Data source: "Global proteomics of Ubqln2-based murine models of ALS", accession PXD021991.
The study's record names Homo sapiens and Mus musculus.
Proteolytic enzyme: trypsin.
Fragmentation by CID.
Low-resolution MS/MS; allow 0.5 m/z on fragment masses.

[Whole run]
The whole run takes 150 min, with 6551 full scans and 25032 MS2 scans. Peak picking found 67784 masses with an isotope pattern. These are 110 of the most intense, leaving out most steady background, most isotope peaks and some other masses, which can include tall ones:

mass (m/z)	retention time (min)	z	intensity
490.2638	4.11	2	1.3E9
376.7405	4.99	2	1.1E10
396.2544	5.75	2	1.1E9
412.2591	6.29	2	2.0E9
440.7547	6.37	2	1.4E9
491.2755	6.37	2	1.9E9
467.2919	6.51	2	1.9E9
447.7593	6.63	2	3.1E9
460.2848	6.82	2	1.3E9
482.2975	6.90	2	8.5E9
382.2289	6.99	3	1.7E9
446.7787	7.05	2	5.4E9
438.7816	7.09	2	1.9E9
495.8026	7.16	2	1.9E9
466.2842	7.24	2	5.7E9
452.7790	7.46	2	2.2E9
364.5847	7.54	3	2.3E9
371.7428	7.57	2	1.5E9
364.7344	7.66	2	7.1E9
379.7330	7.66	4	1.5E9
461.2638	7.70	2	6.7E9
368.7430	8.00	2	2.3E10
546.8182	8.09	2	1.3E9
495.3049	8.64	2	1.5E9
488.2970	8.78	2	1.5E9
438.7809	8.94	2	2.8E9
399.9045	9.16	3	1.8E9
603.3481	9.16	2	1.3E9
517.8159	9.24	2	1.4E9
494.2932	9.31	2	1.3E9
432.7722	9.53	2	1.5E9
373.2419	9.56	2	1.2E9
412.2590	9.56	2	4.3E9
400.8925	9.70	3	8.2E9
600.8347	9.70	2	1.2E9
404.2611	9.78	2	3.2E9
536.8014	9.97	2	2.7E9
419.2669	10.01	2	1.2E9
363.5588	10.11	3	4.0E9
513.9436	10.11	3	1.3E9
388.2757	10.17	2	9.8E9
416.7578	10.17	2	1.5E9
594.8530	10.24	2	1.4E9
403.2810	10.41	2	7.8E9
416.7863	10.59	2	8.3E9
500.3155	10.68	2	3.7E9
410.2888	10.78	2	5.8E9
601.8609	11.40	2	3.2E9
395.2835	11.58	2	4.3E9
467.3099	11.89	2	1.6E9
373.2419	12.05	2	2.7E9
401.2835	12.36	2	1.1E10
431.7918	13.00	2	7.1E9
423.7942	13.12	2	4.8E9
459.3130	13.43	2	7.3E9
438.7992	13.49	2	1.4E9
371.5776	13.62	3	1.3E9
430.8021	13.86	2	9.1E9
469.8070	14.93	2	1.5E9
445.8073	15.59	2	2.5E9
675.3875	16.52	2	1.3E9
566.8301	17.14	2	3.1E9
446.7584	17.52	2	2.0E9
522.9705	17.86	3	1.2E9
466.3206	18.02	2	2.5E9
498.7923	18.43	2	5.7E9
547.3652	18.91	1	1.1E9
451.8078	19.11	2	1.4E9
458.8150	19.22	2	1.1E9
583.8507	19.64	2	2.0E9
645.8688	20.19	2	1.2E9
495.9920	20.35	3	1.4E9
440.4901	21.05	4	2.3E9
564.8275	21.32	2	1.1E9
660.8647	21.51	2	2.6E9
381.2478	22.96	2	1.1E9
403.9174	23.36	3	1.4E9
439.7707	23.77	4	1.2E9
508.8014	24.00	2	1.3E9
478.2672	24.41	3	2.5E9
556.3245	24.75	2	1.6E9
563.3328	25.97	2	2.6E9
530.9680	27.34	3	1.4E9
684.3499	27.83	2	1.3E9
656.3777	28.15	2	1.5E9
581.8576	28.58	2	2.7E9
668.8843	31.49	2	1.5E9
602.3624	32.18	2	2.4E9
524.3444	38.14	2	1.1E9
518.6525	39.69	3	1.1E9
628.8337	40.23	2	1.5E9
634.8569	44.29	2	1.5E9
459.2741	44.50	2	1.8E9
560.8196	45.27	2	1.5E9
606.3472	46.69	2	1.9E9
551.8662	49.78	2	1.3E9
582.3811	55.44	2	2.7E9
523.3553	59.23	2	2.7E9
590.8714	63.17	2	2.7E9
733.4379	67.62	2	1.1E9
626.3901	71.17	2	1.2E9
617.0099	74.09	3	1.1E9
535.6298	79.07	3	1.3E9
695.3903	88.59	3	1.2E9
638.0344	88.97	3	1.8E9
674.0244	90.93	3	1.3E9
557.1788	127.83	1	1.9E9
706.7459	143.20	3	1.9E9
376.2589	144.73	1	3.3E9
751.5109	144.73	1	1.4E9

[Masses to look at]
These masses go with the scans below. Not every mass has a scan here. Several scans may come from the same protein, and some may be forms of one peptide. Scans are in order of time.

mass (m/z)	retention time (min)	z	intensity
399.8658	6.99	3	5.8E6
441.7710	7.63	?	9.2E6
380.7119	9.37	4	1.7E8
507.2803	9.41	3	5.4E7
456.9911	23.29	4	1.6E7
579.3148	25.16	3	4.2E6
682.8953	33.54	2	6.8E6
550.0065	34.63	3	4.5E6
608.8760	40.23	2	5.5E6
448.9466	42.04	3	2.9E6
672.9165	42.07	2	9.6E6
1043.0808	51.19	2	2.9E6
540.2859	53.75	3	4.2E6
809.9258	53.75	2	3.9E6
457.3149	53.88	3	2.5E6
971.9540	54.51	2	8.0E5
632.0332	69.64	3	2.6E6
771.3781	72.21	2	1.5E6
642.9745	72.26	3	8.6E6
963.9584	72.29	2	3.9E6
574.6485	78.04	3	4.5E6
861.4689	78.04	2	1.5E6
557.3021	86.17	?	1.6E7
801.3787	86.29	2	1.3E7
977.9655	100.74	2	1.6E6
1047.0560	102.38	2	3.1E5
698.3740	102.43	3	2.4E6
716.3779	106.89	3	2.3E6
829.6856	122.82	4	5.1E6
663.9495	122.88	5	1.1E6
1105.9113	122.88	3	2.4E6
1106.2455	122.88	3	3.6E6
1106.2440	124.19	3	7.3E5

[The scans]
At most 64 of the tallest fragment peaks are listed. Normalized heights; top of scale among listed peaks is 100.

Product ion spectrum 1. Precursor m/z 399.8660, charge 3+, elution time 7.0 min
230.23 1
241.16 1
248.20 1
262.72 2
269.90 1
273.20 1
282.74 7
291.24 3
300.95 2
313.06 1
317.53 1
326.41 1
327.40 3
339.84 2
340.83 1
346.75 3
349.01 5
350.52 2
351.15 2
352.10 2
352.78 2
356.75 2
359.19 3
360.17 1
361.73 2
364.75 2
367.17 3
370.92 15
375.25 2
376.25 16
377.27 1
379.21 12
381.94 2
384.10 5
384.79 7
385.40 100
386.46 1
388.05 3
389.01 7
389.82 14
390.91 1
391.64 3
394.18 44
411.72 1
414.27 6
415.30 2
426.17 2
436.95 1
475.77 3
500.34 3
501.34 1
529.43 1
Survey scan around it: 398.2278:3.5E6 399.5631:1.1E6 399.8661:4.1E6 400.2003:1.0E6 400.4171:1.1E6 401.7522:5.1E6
Assignments: nothing assigned
Candidates, best first: no reliable match

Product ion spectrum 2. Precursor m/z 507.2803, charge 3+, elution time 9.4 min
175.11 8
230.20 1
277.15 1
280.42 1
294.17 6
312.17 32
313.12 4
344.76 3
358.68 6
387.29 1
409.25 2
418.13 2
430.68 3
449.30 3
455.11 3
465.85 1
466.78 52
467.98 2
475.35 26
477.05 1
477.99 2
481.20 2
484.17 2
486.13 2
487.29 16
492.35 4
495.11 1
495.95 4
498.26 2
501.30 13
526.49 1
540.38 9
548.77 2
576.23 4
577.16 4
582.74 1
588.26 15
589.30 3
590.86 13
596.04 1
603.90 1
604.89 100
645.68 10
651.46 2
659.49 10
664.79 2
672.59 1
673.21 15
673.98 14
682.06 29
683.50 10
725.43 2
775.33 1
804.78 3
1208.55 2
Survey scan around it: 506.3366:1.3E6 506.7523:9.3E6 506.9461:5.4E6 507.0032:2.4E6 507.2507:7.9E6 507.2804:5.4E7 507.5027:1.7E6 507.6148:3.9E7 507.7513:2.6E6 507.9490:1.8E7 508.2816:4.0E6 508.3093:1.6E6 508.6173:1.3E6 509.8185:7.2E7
Assignments: 175.11 -> y1, 312.17 -> y2, 588.26 -> y4, 358.68 -> b2++, 466.78 -> b4++, 540.38 -> b5++, 604.89 -> b6++, 673.21 -> b7++, 449.30 -> b7+++, 501.30 -> precursor-H2O+++, 589.30 -> y4 isotope
Candidates, best first:
  (+229.16)-K(+229.16)ETDFEHR | 0.99
Protein: ATP-dependent 6-phosphofructokinase, liver type (Pfkl, P12382)

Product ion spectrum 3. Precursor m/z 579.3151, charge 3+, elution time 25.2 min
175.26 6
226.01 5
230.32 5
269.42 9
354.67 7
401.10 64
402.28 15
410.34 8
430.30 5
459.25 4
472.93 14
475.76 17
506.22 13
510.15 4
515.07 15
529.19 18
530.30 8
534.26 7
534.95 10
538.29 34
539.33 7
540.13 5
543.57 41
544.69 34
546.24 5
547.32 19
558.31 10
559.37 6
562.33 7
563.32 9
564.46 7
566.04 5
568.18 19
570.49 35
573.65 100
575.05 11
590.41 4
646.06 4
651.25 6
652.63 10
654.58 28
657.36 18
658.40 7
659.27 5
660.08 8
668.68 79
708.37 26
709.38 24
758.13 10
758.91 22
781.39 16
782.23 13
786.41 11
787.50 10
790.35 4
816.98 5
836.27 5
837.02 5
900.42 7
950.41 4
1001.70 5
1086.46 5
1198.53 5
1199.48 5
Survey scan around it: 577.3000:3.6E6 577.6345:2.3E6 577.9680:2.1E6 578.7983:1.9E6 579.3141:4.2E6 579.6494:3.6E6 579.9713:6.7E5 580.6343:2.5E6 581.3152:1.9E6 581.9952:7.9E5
Assignments: 401.10 -> y3, 538.29 -> y4, 651.25 -> y5, 708.37 -> y6, 354.67 -> y6++, 836.27 -> y7, 950.41 -> y8, 475.76 -> y8++, 430.30 -> b2, 529.19 -> b3, 657.36 -> b4, 786.41 -> b5, 900.42 -> b6, 515.07 -> b7++, 543.57 -> b8++, 1198.53 -> b9, 668.68 -> b10++, 781.39 -> b12++, 534.26 -> b8-H2O++, 506.22 -> b7-H2O++ or b7-NH3++, 573.65 -> precursor-H2O+++, 530.30 -> b3 isotope, 539.33 -> y4 isotope, 658.40 -> b4 isotope, 1199.48 -> b9 isotope
Candidates, best first:
  (+229.16)-LSVQENQGLHPER | 0.99
Protein: Integrator complex assembly factor WDR73 (Wdr73, Q9CWR1)

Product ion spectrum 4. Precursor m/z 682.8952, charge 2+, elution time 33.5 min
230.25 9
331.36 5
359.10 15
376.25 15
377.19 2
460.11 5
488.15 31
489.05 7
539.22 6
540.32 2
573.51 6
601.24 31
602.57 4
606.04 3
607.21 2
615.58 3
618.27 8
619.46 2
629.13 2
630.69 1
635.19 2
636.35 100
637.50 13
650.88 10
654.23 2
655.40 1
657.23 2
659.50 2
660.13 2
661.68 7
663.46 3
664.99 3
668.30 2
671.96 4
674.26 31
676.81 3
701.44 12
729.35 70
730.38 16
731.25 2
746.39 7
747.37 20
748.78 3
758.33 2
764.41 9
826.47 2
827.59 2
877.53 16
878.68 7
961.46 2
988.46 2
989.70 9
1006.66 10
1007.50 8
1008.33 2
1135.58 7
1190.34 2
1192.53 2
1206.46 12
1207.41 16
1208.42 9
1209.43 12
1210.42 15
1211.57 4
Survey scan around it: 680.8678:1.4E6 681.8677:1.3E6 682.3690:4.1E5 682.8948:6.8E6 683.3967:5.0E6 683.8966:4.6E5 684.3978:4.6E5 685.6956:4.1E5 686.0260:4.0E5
Assignments: 376.25 -> y1, 539.22 -> y2, 636.35 -> y3, 764.41 -> y4, 877.53 -> y5, 1006.66 -> y6, 359.10 -> b1, 488.15 -> b2, 601.24 -> b3, 729.35 -> b4, 826.47 -> b5, 618.27 -> y3-H2O, 746.39 -> y4-H2O, 747.37 -> y4-NH3, 988.46 -> y6-H2O, 460.11 -> a2, 701.44 -> a4, 674.26 -> precursor-H2O++, 377.19 -> y1 isotope, 489.05 -> b2 isotope, 540.32 -> y2 isotope, 619.46 -> y3-H2O isotope, 637.50 -> y3 isotope, 730.38 -> b4 isotope, 878.68 -> y5 isotope, 1007.50 -> y6 isotope
Candidates, best first:
  (+229.16)-EELQPYK(+229.16) | 0.99
Protein: DnaJ heat shock protein family (Hsp40) member C13 (Dnajc13, D4AFX7)

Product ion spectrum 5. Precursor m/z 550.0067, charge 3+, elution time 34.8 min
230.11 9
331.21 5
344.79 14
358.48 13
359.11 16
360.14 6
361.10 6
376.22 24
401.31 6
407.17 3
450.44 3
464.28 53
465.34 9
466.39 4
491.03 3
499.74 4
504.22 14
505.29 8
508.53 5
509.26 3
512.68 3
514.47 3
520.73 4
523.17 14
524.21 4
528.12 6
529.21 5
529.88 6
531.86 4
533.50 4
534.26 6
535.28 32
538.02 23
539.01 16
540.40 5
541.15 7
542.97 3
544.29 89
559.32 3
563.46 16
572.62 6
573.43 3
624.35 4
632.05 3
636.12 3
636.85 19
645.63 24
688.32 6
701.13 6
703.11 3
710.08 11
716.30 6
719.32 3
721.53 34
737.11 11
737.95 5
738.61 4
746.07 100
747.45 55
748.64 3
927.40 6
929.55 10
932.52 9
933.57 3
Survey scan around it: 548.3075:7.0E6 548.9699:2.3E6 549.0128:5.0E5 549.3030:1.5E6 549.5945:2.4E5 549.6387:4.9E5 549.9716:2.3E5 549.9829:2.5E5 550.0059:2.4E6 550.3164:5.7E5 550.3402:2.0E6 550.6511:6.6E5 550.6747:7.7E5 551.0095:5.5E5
Assignments: 376.22 -> y1, 523.17 -> y2, 624.35 -> y3, 721.53 -> y4, 932.52 -> y6, 645.63 -> y7++, 716.30 -> b2, 927.40 -> b4, 464.28 -> b4++, 563.46 -> b6++, 331.21 -> a1, 504.22 -> b5-NH3++ or b5-H2O++, 544.29 -> precursor-H2O+++, 524.21 -> y2 isotope, 933.57 -> y6 isotope
Candidates, best first:
  (+229.16)-EK(+229.16)PNPTFK(+229.16) | 0.99
Protein: Phosphatidylinositol 4-phosphate 5-kinase type-1 beta (Pip5k1b, P70181)

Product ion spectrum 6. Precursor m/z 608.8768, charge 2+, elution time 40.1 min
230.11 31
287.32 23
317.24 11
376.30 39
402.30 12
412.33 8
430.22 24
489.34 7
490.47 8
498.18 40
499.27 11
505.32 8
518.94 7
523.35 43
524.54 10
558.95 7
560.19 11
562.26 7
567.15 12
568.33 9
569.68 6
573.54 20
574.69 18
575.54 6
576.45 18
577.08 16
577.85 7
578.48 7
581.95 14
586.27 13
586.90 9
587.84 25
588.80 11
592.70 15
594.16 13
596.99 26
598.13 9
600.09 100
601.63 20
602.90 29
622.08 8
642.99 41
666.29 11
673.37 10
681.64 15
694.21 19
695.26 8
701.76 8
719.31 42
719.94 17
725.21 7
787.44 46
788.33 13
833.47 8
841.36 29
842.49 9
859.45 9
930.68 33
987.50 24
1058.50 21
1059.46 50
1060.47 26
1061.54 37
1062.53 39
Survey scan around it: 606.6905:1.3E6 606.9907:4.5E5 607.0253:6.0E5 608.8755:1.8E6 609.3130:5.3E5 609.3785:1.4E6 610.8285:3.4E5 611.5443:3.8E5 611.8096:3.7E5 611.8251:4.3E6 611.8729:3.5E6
Assignments: 376.30 -> y1, 523.35 -> y2, 719.31 -> y4, 833.47 -> y5, 930.68 -> y6, 287.32 -> b1, 498.18 -> b3, 694.21 -> b5, 841.36 -> b6, 505.32 -> y2-H2O, 600.09 -> precursor-H2O++, 499.27 -> b3 isotope, 524.54 -> y2 isotope, 695.26 -> b5 isotope, 842.49 -> b6 isotope
Candidates, best first:
  (+229.16)-GPNPVFK(+229.16) | 0.99
Protein: Synaptotagmin-16 (Syt16, Q7TN83)

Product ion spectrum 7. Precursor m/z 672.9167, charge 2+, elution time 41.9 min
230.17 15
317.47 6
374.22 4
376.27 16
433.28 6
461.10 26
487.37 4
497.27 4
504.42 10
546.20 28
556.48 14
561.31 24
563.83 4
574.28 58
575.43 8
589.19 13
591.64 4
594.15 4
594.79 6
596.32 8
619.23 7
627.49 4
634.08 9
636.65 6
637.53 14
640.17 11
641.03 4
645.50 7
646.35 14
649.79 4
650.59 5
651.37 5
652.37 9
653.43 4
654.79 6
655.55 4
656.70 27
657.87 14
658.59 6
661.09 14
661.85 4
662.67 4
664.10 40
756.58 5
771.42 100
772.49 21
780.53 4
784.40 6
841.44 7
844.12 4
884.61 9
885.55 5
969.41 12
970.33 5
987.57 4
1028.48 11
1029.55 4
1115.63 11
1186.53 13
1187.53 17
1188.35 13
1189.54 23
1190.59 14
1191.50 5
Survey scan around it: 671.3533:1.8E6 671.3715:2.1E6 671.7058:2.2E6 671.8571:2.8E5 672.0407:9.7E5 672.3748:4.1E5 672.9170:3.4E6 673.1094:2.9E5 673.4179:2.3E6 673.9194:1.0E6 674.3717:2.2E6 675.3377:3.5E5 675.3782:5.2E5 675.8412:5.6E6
Assignments: 376.27 -> y1, 504.42 -> y2, 561.31 -> y3, 771.42 -> y5, 884.61 -> y6, 1028.48 -> y8, 374.22 -> b2, 461.10 -> b3, 574.28 -> b4, 784.40 -> b6, 841.44 -> b7, 969.41 -> b8, 487.37 -> y2-NH3, 433.28 -> a3, 664.10 -> precursor-H2O++, 575.43 -> b4 isotope, 772.49 -> y5 isotope, 885.55 -> y6 isotope, 970.33 -> b8 isotope, 1029.55 -> y8 isotope
Candidates, best first:
  (+229.16)-SGSLPLGQK(+229.16) | 0.99
Protein: Ankyrin repeat and LEM domain-containing protein 2 (Ankle2, Q6P1H6)

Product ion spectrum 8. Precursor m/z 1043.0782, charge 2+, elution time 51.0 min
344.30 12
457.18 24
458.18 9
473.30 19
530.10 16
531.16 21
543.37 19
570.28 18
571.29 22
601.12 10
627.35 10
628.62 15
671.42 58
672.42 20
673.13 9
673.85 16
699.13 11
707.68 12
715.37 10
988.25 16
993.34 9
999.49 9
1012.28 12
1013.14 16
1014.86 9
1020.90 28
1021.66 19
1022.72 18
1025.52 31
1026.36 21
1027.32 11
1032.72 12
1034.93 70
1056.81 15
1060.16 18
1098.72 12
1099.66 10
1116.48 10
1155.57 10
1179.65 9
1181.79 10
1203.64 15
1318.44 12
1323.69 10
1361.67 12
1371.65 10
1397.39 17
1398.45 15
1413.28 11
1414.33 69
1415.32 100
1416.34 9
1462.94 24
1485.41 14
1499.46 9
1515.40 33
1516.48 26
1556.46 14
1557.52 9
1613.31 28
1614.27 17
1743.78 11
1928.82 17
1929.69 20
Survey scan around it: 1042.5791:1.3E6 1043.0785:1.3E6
Assignments: 473.30 -> y2, 601.12 -> y4, 715.37 -> y5, 988.25 -> y8, 1116.48 -> y10, 1203.64 -> y11, 1414.33 -> y13, 707.68 -> y13++, 1515.40 -> y14, 457.18 -> b2, 570.28 -> b3, 671.42 -> b4, 530.10 -> y3 or y9++, 1034.93 -> precursor-NH3++, 458.18 -> b2 isotope, 672.42 -> b4 isotope, 1516.48 -> y14 isotope
Candidates, best first:
  (+229.16)-LNITPNSGATGN(+0.98)NAGPK(+229.16) | 0.70
  (+229.16)-LNITPNSGATGNN(+0.98)AGPK(+229.16) | 0.10
  another sequence or form | 0.20
Too few site-determining ions to place the modification firmly.
Protein: Protein NDRG1 (Ndrg1, Q62433), if the peptide is right

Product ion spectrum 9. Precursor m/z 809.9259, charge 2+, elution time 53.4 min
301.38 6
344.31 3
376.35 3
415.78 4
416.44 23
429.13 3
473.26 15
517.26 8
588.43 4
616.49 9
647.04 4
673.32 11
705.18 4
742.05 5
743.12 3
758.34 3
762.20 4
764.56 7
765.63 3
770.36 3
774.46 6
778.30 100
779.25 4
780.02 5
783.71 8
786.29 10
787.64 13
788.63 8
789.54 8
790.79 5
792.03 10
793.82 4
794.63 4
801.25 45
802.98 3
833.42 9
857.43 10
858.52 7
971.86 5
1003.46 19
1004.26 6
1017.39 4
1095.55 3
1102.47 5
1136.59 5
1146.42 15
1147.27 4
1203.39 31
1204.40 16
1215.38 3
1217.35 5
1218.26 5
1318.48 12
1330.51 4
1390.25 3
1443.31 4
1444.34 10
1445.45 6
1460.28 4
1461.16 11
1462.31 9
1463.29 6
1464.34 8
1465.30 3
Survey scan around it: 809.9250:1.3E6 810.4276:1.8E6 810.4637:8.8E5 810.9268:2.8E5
Assignments: 473.26 -> y4, 762.20 -> y6, 833.42 -> y7, 1003.46 -> y9, 1102.47 -> y10, 1203.39 -> y11, 1318.48 -> y12, 416.44 -> b2, 517.26 -> b3, 616.49 -> b4, 673.32 -> b5, 786.29 -> b6, 857.43 -> b7, 1017.39 -> b8, 1146.42 -> b9, 1330.51 -> b11, 588.43 -> a4, 801.25 -> precursor-H2O++, 858.52 -> b7 isotope, 1004.26 -> y9 isotope, 1147.27 -> b9 isotope, 1204.40 -> y11 isotope
Candidates, best first:
  (+229.16)-ADTVGLAC(+57.02)EAINR | 0.99
Protein: DnaJ heat shock protein family (Hsp40) member C13 (Dnajc13, D4AFX7)

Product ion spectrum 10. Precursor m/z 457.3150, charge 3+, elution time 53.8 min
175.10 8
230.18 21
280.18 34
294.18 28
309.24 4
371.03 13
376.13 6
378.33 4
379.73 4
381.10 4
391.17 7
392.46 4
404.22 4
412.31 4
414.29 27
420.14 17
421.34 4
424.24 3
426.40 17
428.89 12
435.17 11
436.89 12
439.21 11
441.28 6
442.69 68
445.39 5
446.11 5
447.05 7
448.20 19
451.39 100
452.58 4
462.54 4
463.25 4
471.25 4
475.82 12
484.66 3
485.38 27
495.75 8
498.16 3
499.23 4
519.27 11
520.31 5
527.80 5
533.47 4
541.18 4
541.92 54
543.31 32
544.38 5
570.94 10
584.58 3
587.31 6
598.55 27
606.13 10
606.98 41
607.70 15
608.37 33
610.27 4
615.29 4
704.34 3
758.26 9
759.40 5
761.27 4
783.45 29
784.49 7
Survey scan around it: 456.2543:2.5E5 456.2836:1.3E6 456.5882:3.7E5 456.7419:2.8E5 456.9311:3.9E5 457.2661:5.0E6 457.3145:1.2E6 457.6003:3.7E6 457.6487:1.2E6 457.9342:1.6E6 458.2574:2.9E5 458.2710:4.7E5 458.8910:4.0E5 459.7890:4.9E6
Assignments: 175.10 -> y1, 615.29 -> y5, 783.45 -> y7, 392.46 -> y7++, 587.31 -> b1, 294.18 -> b1++, 428.89 -> b4++, 485.38 -> b5++, 541.92 -> b6++, 598.55 -> b7++, 451.39 -> precursor-H2O+++, 784.49 -> y7 isotope
Candidates, best first:
  (+229.16)-K(+229.16)PATLLLR | 0.95
Protein: Tapasin (Tapbp, Q9R233)

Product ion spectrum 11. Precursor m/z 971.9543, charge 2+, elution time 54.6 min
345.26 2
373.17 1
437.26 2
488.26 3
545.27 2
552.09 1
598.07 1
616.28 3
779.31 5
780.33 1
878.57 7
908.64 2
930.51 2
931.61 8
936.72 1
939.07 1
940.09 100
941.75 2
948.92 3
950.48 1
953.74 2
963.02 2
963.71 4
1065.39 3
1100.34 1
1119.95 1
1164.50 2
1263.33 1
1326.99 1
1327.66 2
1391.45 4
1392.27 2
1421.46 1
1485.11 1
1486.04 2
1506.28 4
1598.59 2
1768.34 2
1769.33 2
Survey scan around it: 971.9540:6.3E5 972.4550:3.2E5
Assignments: 437.26 -> y3, 1065.39 -> y9, 1598.59 -> y14, 345.26 -> b1, 616.28 -> b4, 779.31 -> b5, 878.57 -> b6, 1391.45 -> b11, 963.02 -> precursor-H2O++, 963.71 -> precursor-NH3++, 780.33 -> b5 isotope, 1392.27 -> b11 isotope
Candidates, best first:
  (+229.16)-DLSAYVVNNADDM(+15.99)DR | 0.99
Protein: Kinesin-like protein KIF3A (Kif3a, P28741)

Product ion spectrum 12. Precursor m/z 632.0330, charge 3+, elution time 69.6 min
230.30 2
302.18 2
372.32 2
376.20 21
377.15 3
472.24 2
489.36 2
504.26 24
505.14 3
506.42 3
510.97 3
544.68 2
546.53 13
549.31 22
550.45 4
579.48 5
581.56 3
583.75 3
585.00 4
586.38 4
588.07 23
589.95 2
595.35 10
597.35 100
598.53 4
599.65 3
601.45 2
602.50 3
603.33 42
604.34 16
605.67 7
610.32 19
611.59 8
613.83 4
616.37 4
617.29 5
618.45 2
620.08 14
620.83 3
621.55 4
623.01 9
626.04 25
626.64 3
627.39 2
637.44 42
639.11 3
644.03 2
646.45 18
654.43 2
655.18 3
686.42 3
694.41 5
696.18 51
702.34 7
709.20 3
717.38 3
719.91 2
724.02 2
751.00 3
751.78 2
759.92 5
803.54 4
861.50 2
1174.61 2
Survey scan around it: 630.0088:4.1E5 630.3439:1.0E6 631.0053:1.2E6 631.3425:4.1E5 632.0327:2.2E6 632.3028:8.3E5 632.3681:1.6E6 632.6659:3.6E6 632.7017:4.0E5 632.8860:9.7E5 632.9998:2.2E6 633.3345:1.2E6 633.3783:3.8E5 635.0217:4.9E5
Assignments: 376.20 -> y1, 504.26 -> y2, 603.33 -> y3, 702.34 -> y4, 803.54 -> y5, 549.31 -> b3, 546.53 -> b8++, 696.18 -> b11++, 759.92 -> b12++, 1174.61 -> b9-H2O, 588.07 -> b9-H2O++, 637.44 -> b10-H2O++, 646.45 -> b10++ or b4, 626.04 -> precursor-H2O+++, 377.15 -> y1 isotope, 505.14 -> y2 isotope, 550.45 -> b3 isotope, 604.34 -> y3 isotope
Candidates, best first:
  (+229.16)-GYVPPYNATVVQK(+229.16) | 0.99
Protein: Glutamyl-tRNA(Gln) amidotransferase subunit A, mitochondrial (Qrsl1, Q9CZN8)

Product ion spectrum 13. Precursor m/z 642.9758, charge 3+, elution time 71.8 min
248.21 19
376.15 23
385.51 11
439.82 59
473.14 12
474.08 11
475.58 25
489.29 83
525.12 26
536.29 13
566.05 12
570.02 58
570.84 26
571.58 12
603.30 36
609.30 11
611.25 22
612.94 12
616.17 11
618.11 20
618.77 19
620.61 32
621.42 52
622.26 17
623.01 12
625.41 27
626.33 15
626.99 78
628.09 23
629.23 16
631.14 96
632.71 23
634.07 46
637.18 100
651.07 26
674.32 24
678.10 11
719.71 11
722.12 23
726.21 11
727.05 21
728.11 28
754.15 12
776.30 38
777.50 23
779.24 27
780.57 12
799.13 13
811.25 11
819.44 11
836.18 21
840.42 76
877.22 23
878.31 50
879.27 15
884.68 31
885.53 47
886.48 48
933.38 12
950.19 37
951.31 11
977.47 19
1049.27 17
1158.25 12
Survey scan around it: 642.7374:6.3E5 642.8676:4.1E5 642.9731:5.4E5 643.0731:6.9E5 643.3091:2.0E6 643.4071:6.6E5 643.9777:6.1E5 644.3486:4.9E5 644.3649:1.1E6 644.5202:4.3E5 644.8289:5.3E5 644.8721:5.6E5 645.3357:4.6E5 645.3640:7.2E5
Against scan 11, the neutral mass is about 15.99 Da lighter. The peaks in common include scan 11's b4, b5 and b6. Moved by the same mass: that scan's y9 to 1049.27.
Assignments: 651.07 -> y5, 722.12 -> y6, 836.18 -> y7, 950.19 -> y8, 475.58 -> y8++, 1049.27 -> y9, 525.12 -> y9++, 616.17 -> b4, 779.24 -> b5, 878.31 -> b6, 977.47 -> b7, 489.29 -> b7++, 603.30 -> b9++, 819.44 -> b13++, 877.22 -> b14++, 637.18 -> precursor-H2O+++, 879.27 -> b6 isotope, 951.31 -> y8 isotope
Candidates, best first:
  (+229.16)-DLSAYVVNNADDMDR | 0.99
Protein: Kinesin-like protein KIF3A (Kif3a, P28741)

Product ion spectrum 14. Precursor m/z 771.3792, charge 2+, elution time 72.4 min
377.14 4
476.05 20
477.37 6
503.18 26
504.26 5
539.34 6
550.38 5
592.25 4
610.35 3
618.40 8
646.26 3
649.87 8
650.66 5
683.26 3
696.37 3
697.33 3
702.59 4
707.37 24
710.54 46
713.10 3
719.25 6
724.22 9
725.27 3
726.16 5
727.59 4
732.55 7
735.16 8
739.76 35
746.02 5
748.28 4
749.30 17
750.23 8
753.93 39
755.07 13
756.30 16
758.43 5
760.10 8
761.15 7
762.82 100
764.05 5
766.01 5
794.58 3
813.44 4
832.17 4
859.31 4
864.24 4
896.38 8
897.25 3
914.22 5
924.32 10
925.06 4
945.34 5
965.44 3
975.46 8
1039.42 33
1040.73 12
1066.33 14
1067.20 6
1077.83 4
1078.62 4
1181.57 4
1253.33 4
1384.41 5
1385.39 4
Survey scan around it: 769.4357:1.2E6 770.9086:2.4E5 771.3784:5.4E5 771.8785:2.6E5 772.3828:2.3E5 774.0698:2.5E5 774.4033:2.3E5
Assignments: 503.18 -> y4, 965.44 -> y8, 1066.33 -> y9, 1181.57 -> y10, 476.05 -> b2, 724.22 -> b4, 924.32 -> b6, 1039.42 -> b7, 696.37 -> a4, 896.38 -> a6, 504.26 -> y4 isotope, 725.27 -> b4 isotope, 1067.20 -> y9 isotope
Candidates, best first:
  (+229.16)-MDTFAEDLTNR | 0.99
Protein: WASH complex subunit 4 (Washc4, Q3UMB9)

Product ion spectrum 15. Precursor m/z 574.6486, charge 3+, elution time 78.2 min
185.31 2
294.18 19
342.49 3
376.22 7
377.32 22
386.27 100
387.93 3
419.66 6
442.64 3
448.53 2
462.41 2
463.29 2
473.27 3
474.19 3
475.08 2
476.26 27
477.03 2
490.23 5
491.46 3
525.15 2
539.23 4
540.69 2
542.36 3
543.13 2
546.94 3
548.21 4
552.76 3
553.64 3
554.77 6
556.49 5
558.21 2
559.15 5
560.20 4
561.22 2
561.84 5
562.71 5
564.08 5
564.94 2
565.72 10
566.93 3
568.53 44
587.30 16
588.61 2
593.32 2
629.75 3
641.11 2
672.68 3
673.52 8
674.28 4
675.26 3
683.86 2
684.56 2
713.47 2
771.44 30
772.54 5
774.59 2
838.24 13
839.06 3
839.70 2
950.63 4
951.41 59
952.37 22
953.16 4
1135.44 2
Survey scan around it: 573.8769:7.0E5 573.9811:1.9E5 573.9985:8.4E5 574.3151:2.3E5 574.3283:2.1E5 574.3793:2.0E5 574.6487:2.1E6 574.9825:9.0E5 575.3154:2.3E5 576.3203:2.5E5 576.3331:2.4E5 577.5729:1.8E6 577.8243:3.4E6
Assignments: 376.22 -> y1, 490.23 -> y2, 587.30 -> y3, 294.18 -> y3++, 771.44 -> y5, 386.27 -> y5++, 442.64 -> y6++, 838.24 -> b5, 419.66 -> b5++, 951.41 -> b6, 476.26 -> b6++, 1135.44 -> b8, 673.52 -> b10++, 473.27 -> y2-NH3, 377.32 -> y5-H2O++, 772.54 -> y5 isotope, 839.06 -> b5 isotope, 952.37 -> b6 isotope
Candidates, best first:
  (+229.16)-GIC(+57.02)DYLPSPNK(+229.16) | 0.99
Protein: Ankyrin repeat and LEM domain-containing protein 2 (Ankle2, Q6P1H6)

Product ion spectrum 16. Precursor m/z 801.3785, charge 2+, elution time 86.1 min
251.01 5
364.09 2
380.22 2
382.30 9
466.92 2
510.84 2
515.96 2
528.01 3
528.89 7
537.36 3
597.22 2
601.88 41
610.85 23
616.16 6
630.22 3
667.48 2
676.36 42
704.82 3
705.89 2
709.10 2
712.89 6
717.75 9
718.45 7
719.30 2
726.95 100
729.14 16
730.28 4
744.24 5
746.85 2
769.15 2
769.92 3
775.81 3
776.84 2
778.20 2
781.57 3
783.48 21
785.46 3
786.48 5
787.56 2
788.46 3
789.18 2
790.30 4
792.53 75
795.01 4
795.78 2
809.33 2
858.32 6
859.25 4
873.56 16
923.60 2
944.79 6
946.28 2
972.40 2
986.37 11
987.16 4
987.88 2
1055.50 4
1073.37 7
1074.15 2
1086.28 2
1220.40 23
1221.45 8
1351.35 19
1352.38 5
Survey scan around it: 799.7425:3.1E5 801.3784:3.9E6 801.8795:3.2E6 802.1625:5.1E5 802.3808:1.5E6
Assignments: 251.01 -> y2, 616.16 -> y5, 744.24 -> y6, 972.40 -> y8, 1086.28 -> y9, 630.22 -> b4, 729.14 -> b5, 858.32 -> b6, 986.37 -> b7, 1351.35 -> b10, 792.53 -> precursor-H2O++, 730.28 -> b5 isotope, 859.25 -> b6 isotope, 1352.38 -> b10 isotope
Candidates, best first:
  (+229.16)-NATNVEQAFM(+15.99)TM | 0.99
Protein: Ras-related protein Rab-1B (Rab1b, Q9D1G1) (or a close relative)

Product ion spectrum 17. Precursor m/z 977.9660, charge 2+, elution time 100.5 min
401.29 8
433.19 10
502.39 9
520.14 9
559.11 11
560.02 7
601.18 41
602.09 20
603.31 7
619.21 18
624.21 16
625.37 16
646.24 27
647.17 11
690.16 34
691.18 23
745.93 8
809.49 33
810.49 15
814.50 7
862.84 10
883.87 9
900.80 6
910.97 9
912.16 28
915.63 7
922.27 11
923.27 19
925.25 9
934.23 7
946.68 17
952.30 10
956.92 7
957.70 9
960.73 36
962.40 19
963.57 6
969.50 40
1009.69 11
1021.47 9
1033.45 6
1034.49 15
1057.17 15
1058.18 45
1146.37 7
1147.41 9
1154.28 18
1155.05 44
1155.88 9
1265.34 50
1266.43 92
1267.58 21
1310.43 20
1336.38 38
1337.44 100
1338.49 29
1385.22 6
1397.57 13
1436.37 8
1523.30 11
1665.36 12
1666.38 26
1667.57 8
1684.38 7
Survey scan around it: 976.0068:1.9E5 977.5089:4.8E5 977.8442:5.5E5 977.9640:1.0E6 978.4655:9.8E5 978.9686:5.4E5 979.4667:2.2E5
Assignments: 401.29 -> y3, 559.11 -> y5, 646.24 -> y6, 809.49 -> y7, 922.27 -> y8, 1021.47 -> y9, 1265.34 -> y11, 1336.38 -> y12, 433.19 -> b3, 520.14 -> b4, 619.21 -> b5, 690.16 -> b6, 934.23 -> b8, 1033.45 -> b9, 1146.37 -> b10, 601.18 -> b5-H2O, 1436.37 -> b13-NH3, 502.39 -> y4 or y9-H2O++, 647.17 -> y6 isotope, 810.49 -> y7 isotope
Candidates, best first:
  (+42.01)-M(+15.99)ENSVAPFVLYSGTEPR | 0.99
Protein: Kelch repeat and BTB domain-containing protein 11 (Kbtbd11, Q8BNW9)

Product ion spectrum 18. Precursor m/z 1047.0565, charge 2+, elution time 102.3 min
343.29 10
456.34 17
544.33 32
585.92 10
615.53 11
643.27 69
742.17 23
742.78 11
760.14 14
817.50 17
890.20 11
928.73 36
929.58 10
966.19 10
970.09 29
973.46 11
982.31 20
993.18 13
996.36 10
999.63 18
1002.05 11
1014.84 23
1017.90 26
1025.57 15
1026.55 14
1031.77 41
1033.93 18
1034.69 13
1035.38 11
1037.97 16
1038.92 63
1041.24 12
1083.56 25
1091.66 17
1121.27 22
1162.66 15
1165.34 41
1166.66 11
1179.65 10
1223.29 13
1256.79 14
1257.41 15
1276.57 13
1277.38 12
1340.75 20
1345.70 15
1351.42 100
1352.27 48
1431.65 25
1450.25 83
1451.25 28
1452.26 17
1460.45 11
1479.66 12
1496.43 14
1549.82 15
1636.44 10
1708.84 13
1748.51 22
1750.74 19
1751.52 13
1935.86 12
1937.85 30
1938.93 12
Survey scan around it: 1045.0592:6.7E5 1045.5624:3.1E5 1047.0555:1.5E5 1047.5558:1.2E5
Assignments: 817.50 -> y7, 1165.34 -> y10, 1351.42 -> y12, 1450.25 -> y13, 1549.82 -> y14, 1636.44 -> y15, 1750.74 -> y16, 343.29 -> b1, 544.33 -> b3, 643.27 -> b4, 742.17 -> b5, 1091.66 -> b8, 1162.66 -> b9, 1276.57 -> b10, 1037.97 -> precursor-H2O++, 1038.92 -> precursor-NH3++, 1277.38 -> b10 isotope, 1352.27 -> y12 isotope, 1451.25 -> y13 isotope
Candidates, best first:
  (+229.16)-LNSVVGEYANAC(+57.02)LQVAR | 0.99
Protein: Isoamyl acetate-hydrolyzing esterase 1 homolog (Iah1, Q9DB29)

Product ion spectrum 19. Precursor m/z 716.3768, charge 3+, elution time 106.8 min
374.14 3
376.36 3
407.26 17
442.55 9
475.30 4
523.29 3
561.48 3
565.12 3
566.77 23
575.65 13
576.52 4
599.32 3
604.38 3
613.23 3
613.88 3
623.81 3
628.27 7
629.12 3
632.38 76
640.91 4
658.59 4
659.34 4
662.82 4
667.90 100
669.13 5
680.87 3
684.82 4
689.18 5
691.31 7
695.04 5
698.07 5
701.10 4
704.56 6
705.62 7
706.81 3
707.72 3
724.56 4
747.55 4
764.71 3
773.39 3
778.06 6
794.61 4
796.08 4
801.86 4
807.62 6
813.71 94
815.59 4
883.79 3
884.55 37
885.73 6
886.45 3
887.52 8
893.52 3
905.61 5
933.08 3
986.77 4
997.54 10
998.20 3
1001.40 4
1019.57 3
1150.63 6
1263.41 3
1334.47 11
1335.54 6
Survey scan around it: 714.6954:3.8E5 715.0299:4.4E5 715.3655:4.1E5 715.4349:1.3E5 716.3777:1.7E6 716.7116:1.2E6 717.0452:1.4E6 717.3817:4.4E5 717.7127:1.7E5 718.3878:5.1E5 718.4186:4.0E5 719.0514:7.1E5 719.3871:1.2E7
Assignments: 374.14 -> y4, 475.30 -> y5, 813.71 -> y8, 407.26 -> y8++, 884.55 -> y9, 997.54 -> y10, 796.08 -> y16++, 1019.57 -> b8, 1150.63 -> b9, 575.65 -> b9++, 632.38 -> b10++, 1334.47 -> b11, 667.90 -> b11++, 887.52 -> b15++, 566.77 -> b9-H2O++, 442.55 -> b2 or y9++, 885.73 -> y9 isotope, 1335.54 -> b11 isotope
Candidates, best first:
  (+229.16)-VLDASGC(+57.02)SMLAPLQTGAAR | 0.99
Protein: ERI1 exoribonuclease 3 (Eri3, Q8C460)

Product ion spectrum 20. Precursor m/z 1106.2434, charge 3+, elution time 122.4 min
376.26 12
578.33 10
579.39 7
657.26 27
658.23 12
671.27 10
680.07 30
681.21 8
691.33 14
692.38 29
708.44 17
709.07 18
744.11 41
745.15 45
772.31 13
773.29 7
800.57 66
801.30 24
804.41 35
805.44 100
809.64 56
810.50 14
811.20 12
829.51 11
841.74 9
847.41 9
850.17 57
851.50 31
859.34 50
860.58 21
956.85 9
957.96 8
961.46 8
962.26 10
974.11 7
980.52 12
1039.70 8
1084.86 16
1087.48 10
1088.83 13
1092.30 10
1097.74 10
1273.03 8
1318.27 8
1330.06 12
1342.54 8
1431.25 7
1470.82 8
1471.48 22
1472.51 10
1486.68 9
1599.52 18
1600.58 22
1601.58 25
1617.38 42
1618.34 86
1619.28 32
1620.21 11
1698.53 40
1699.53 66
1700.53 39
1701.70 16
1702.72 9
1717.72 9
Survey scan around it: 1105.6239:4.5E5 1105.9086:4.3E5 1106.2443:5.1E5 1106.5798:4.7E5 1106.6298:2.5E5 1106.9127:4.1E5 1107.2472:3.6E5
Assignments: 657.26 -> y4, 772.31 -> y5, 859.34 -> y6, 1087.48 -> y8, 1617.38 -> y13, 809.64 -> y13++, 744.11 -> b5, 1486.68 -> b13, 1599.52 -> b14, 800.57 -> b14++, 1698.53 -> b15, 850.17 -> b15++, 1273.03 -> b23++, 1330.06 -> b24++, 1600.58 -> y13-NH3, 658.23 -> y4 isotope, 773.29 -> y5 isotope, 1601.58 -> y13-NH3 isotope
Candidates, best first:
  (+229.16)-QVSVTNDGSQLGALVPSEC(+57.02)GDLSDPALK(+229.16) picked at isotope +1 | 0.85
  another sequence or form | 0.15
Protein: IQ motif and SEC7 domain-containing protein 1 (Iqsec1, Q8R0S2)

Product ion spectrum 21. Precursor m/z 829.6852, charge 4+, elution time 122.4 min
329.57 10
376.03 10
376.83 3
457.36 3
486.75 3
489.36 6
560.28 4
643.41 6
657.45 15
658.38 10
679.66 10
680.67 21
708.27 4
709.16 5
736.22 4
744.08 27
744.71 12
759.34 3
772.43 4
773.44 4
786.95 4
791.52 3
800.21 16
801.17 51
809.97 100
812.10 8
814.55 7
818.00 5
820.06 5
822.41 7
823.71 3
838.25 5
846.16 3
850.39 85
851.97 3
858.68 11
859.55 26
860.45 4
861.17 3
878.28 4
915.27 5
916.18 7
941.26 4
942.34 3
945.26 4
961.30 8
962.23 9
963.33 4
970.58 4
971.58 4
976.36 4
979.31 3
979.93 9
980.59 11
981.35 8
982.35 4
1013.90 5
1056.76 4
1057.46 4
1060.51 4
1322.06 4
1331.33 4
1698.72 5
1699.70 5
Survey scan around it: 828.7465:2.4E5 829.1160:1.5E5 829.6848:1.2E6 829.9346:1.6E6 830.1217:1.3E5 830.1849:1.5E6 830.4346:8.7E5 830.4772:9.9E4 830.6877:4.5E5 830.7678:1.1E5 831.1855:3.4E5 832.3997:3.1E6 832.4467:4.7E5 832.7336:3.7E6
Assignments: 376.03 -> y1, 489.36 -> y2, 560.28 -> y3, 657.45 -> y4, 329.57 -> y4++, 772.43 -> y5, 859.55 -> y6, 979.93 -> y17++, 457.36 -> b2, 643.41 -> b4, 744.71 -> b5, 744.08 -> b13++, 800.21 -> b14++, 850.39 -> b15++, 791.52 -> b14-H2O++, 858.68 -> b6 or y14++, 860.45 -> y6 isotope
Candidates, best first:
  (+229.16)-QVSVTNDGSQLGALVPSEC(+57.02)GDLSDPALK(+229.16) | 0.99
Protein: IQ motif and SEC7 domain-containing protein 1 (Iqsec1, Q8R0S2)

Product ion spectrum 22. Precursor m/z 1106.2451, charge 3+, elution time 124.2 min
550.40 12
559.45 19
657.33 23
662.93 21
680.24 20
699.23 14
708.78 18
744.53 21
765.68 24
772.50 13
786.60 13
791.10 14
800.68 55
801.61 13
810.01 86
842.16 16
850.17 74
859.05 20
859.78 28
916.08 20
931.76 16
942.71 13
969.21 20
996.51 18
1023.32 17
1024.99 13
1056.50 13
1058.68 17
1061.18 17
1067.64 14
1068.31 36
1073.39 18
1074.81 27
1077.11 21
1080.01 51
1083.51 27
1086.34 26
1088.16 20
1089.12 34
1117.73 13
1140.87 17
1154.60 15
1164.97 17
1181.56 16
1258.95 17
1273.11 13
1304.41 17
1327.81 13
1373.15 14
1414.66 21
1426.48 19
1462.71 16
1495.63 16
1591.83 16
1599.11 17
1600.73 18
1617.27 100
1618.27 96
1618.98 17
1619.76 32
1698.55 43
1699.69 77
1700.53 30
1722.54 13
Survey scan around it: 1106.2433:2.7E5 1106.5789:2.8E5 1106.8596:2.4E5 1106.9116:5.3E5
Assignments: 657.33 -> y4, 772.50 -> y5, 859.05 -> y14++, 744.53 -> b5, 1117.73 -> b9, 800.68 -> b14++, 850.17 -> b15++, 1273.11 -> b23++, 1414.66 -> b26++, 1600.73 -> y13-NH3
Candidates, best first:
  (+229.16)-QVSVTNDGSQLGALVPSEC(+57.02)GDLSDPALK(+229.16) picked at isotope +1 | 0.65
  another sequence or form | 0.35
Protein: IQ motif and SEC7 domain-containing protein 1 (Iqsec1, Q8R0S2), if the peptide is right

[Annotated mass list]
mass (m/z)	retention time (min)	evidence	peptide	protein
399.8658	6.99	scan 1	not assigned	-
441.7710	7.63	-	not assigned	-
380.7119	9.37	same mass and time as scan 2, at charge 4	(+229.16)-K(+229.16)ETDFEHR	Pfkl
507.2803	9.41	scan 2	(+229.16)-K(+229.16)ETDFEHR	Pfkl
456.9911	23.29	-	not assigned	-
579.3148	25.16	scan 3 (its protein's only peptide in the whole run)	(+229.16)-LSVQENQGLHPER	Wdr73 (rests on one peptide)
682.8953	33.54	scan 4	(+229.16)-EELQPYK(+229.16)	Dnajc13
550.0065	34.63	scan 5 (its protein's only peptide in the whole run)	(+229.16)-EK(+229.16)PNPTFK(+229.16)	Pip5k1b (rests on one peptide)
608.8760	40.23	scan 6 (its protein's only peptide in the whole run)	(+229.16)-GPNPVFK(+229.16)	Syt16 (rests on one peptide)
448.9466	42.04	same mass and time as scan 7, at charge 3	(+229.16)-SGSLPLGQK(+229.16)	Ankle2
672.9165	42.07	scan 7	(+229.16)-SGSLPLGQK(+229.16)	Ankle2
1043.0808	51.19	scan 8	(+229.16)-LNITPNSGATGN(+0.98)NAGPK(+229.16) (uncertain)	Ndrg1, if the peptide is right
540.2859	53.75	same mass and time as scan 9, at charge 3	(+229.16)-ADTVGLAC(+57.02)EAINR	Dnajc13
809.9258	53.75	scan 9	(+229.16)-ADTVGLAC(+57.02)EAINR	Dnajc13
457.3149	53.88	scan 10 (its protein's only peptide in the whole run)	(+229.16)-K(+229.16)PATLLLR	Tapbp (rests on one peptide)
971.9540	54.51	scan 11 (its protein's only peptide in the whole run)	(+229.16)-DLSAYVVNNADDM(+15.99)DR	Kif3a (rests on one peptide)
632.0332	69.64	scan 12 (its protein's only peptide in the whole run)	(+229.16)-GYVPPYNATVVQK(+229.16)	Qrsl1 (rests on one peptide)
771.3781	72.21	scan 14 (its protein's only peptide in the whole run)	(+229.16)-MDTFAEDLTNR	Washc4 (rests on one peptide)
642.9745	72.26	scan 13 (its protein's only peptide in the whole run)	(+229.16)-DLSAYVVNNADDMDR	Kif3a (rests on one peptide)
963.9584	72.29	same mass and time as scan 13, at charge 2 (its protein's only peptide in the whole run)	(+229.16)-DLSAYVVNNADDMDR	Kif3a (rests on one peptide)
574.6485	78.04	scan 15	(+229.16)-GIC(+57.02)DYLPSPNK(+229.16)	Ankle2
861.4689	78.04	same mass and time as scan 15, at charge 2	(+229.16)-GIC(+57.02)DYLPSPNK(+229.16)	Ankle2
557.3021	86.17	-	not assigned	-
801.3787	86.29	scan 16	(+229.16)-NATNVEQAFM(+15.99)TM	Rab1b (or a close relative)
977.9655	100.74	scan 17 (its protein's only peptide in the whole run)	(+42.01)-M(+15.99)ENSVAPFVLYSGTEPR	Kbtbd11 (rests on one peptide)
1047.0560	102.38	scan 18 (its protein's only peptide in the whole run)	(+229.16)-LNSVVGEYANAC(+57.02)LQVAR	Iah1 (rests on one peptide)
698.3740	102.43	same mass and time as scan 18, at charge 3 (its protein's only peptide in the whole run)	(+229.16)-LNSVVGEYANAC(+57.02)LQVAR	Iah1 (rests on one peptide)
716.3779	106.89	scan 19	(+229.16)-VLDASGC(+57.02)SMLAPLQTGAAR	Eri3
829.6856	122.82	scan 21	(+229.16)-QVSVTNDGSQLGALVPSEC(+57.02)GDLSDPALK(+229.16)	Iqsec1
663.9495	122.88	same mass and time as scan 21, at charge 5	(+229.16)-QVSVTNDGSQLGALVPSEC(+57.02)GDLSDPALK(+229.16)	Iqsec1
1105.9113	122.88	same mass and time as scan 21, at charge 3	(+229.16)-QVSVTNDGSQLGALVPSEC(+57.02)GDLSDPALK(+229.16)	Iqsec1
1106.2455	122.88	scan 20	(+229.16)-QVSVTNDGSQLGALVPSEC(+57.02)GDLSDPALK(+229.16) picked at isotope +1	Iqsec1
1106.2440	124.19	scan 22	(+229.16)-QVSVTNDGSQLGALVPSEC(+57.02)GDLSDPALK(+229.16) picked at isotope +1 (uncertain)	Iqsec1, if the peptide is right

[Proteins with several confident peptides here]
- Scans 4 and 9: 2 peptides of DnaJ heat shock protein family (Hsp40) member C13 (Dnajc13, D4AFX7). These scans cover residues 1390-1396 and 2108-2120 of its 2248 residues.
- Scans 7 and 15: 2 peptides of Ankyrin repeat and LEM domain-containing protein 2 (Ankle2, Q6P1H6). These scans cover residues 259-269 and 687-695 of its 964 residues.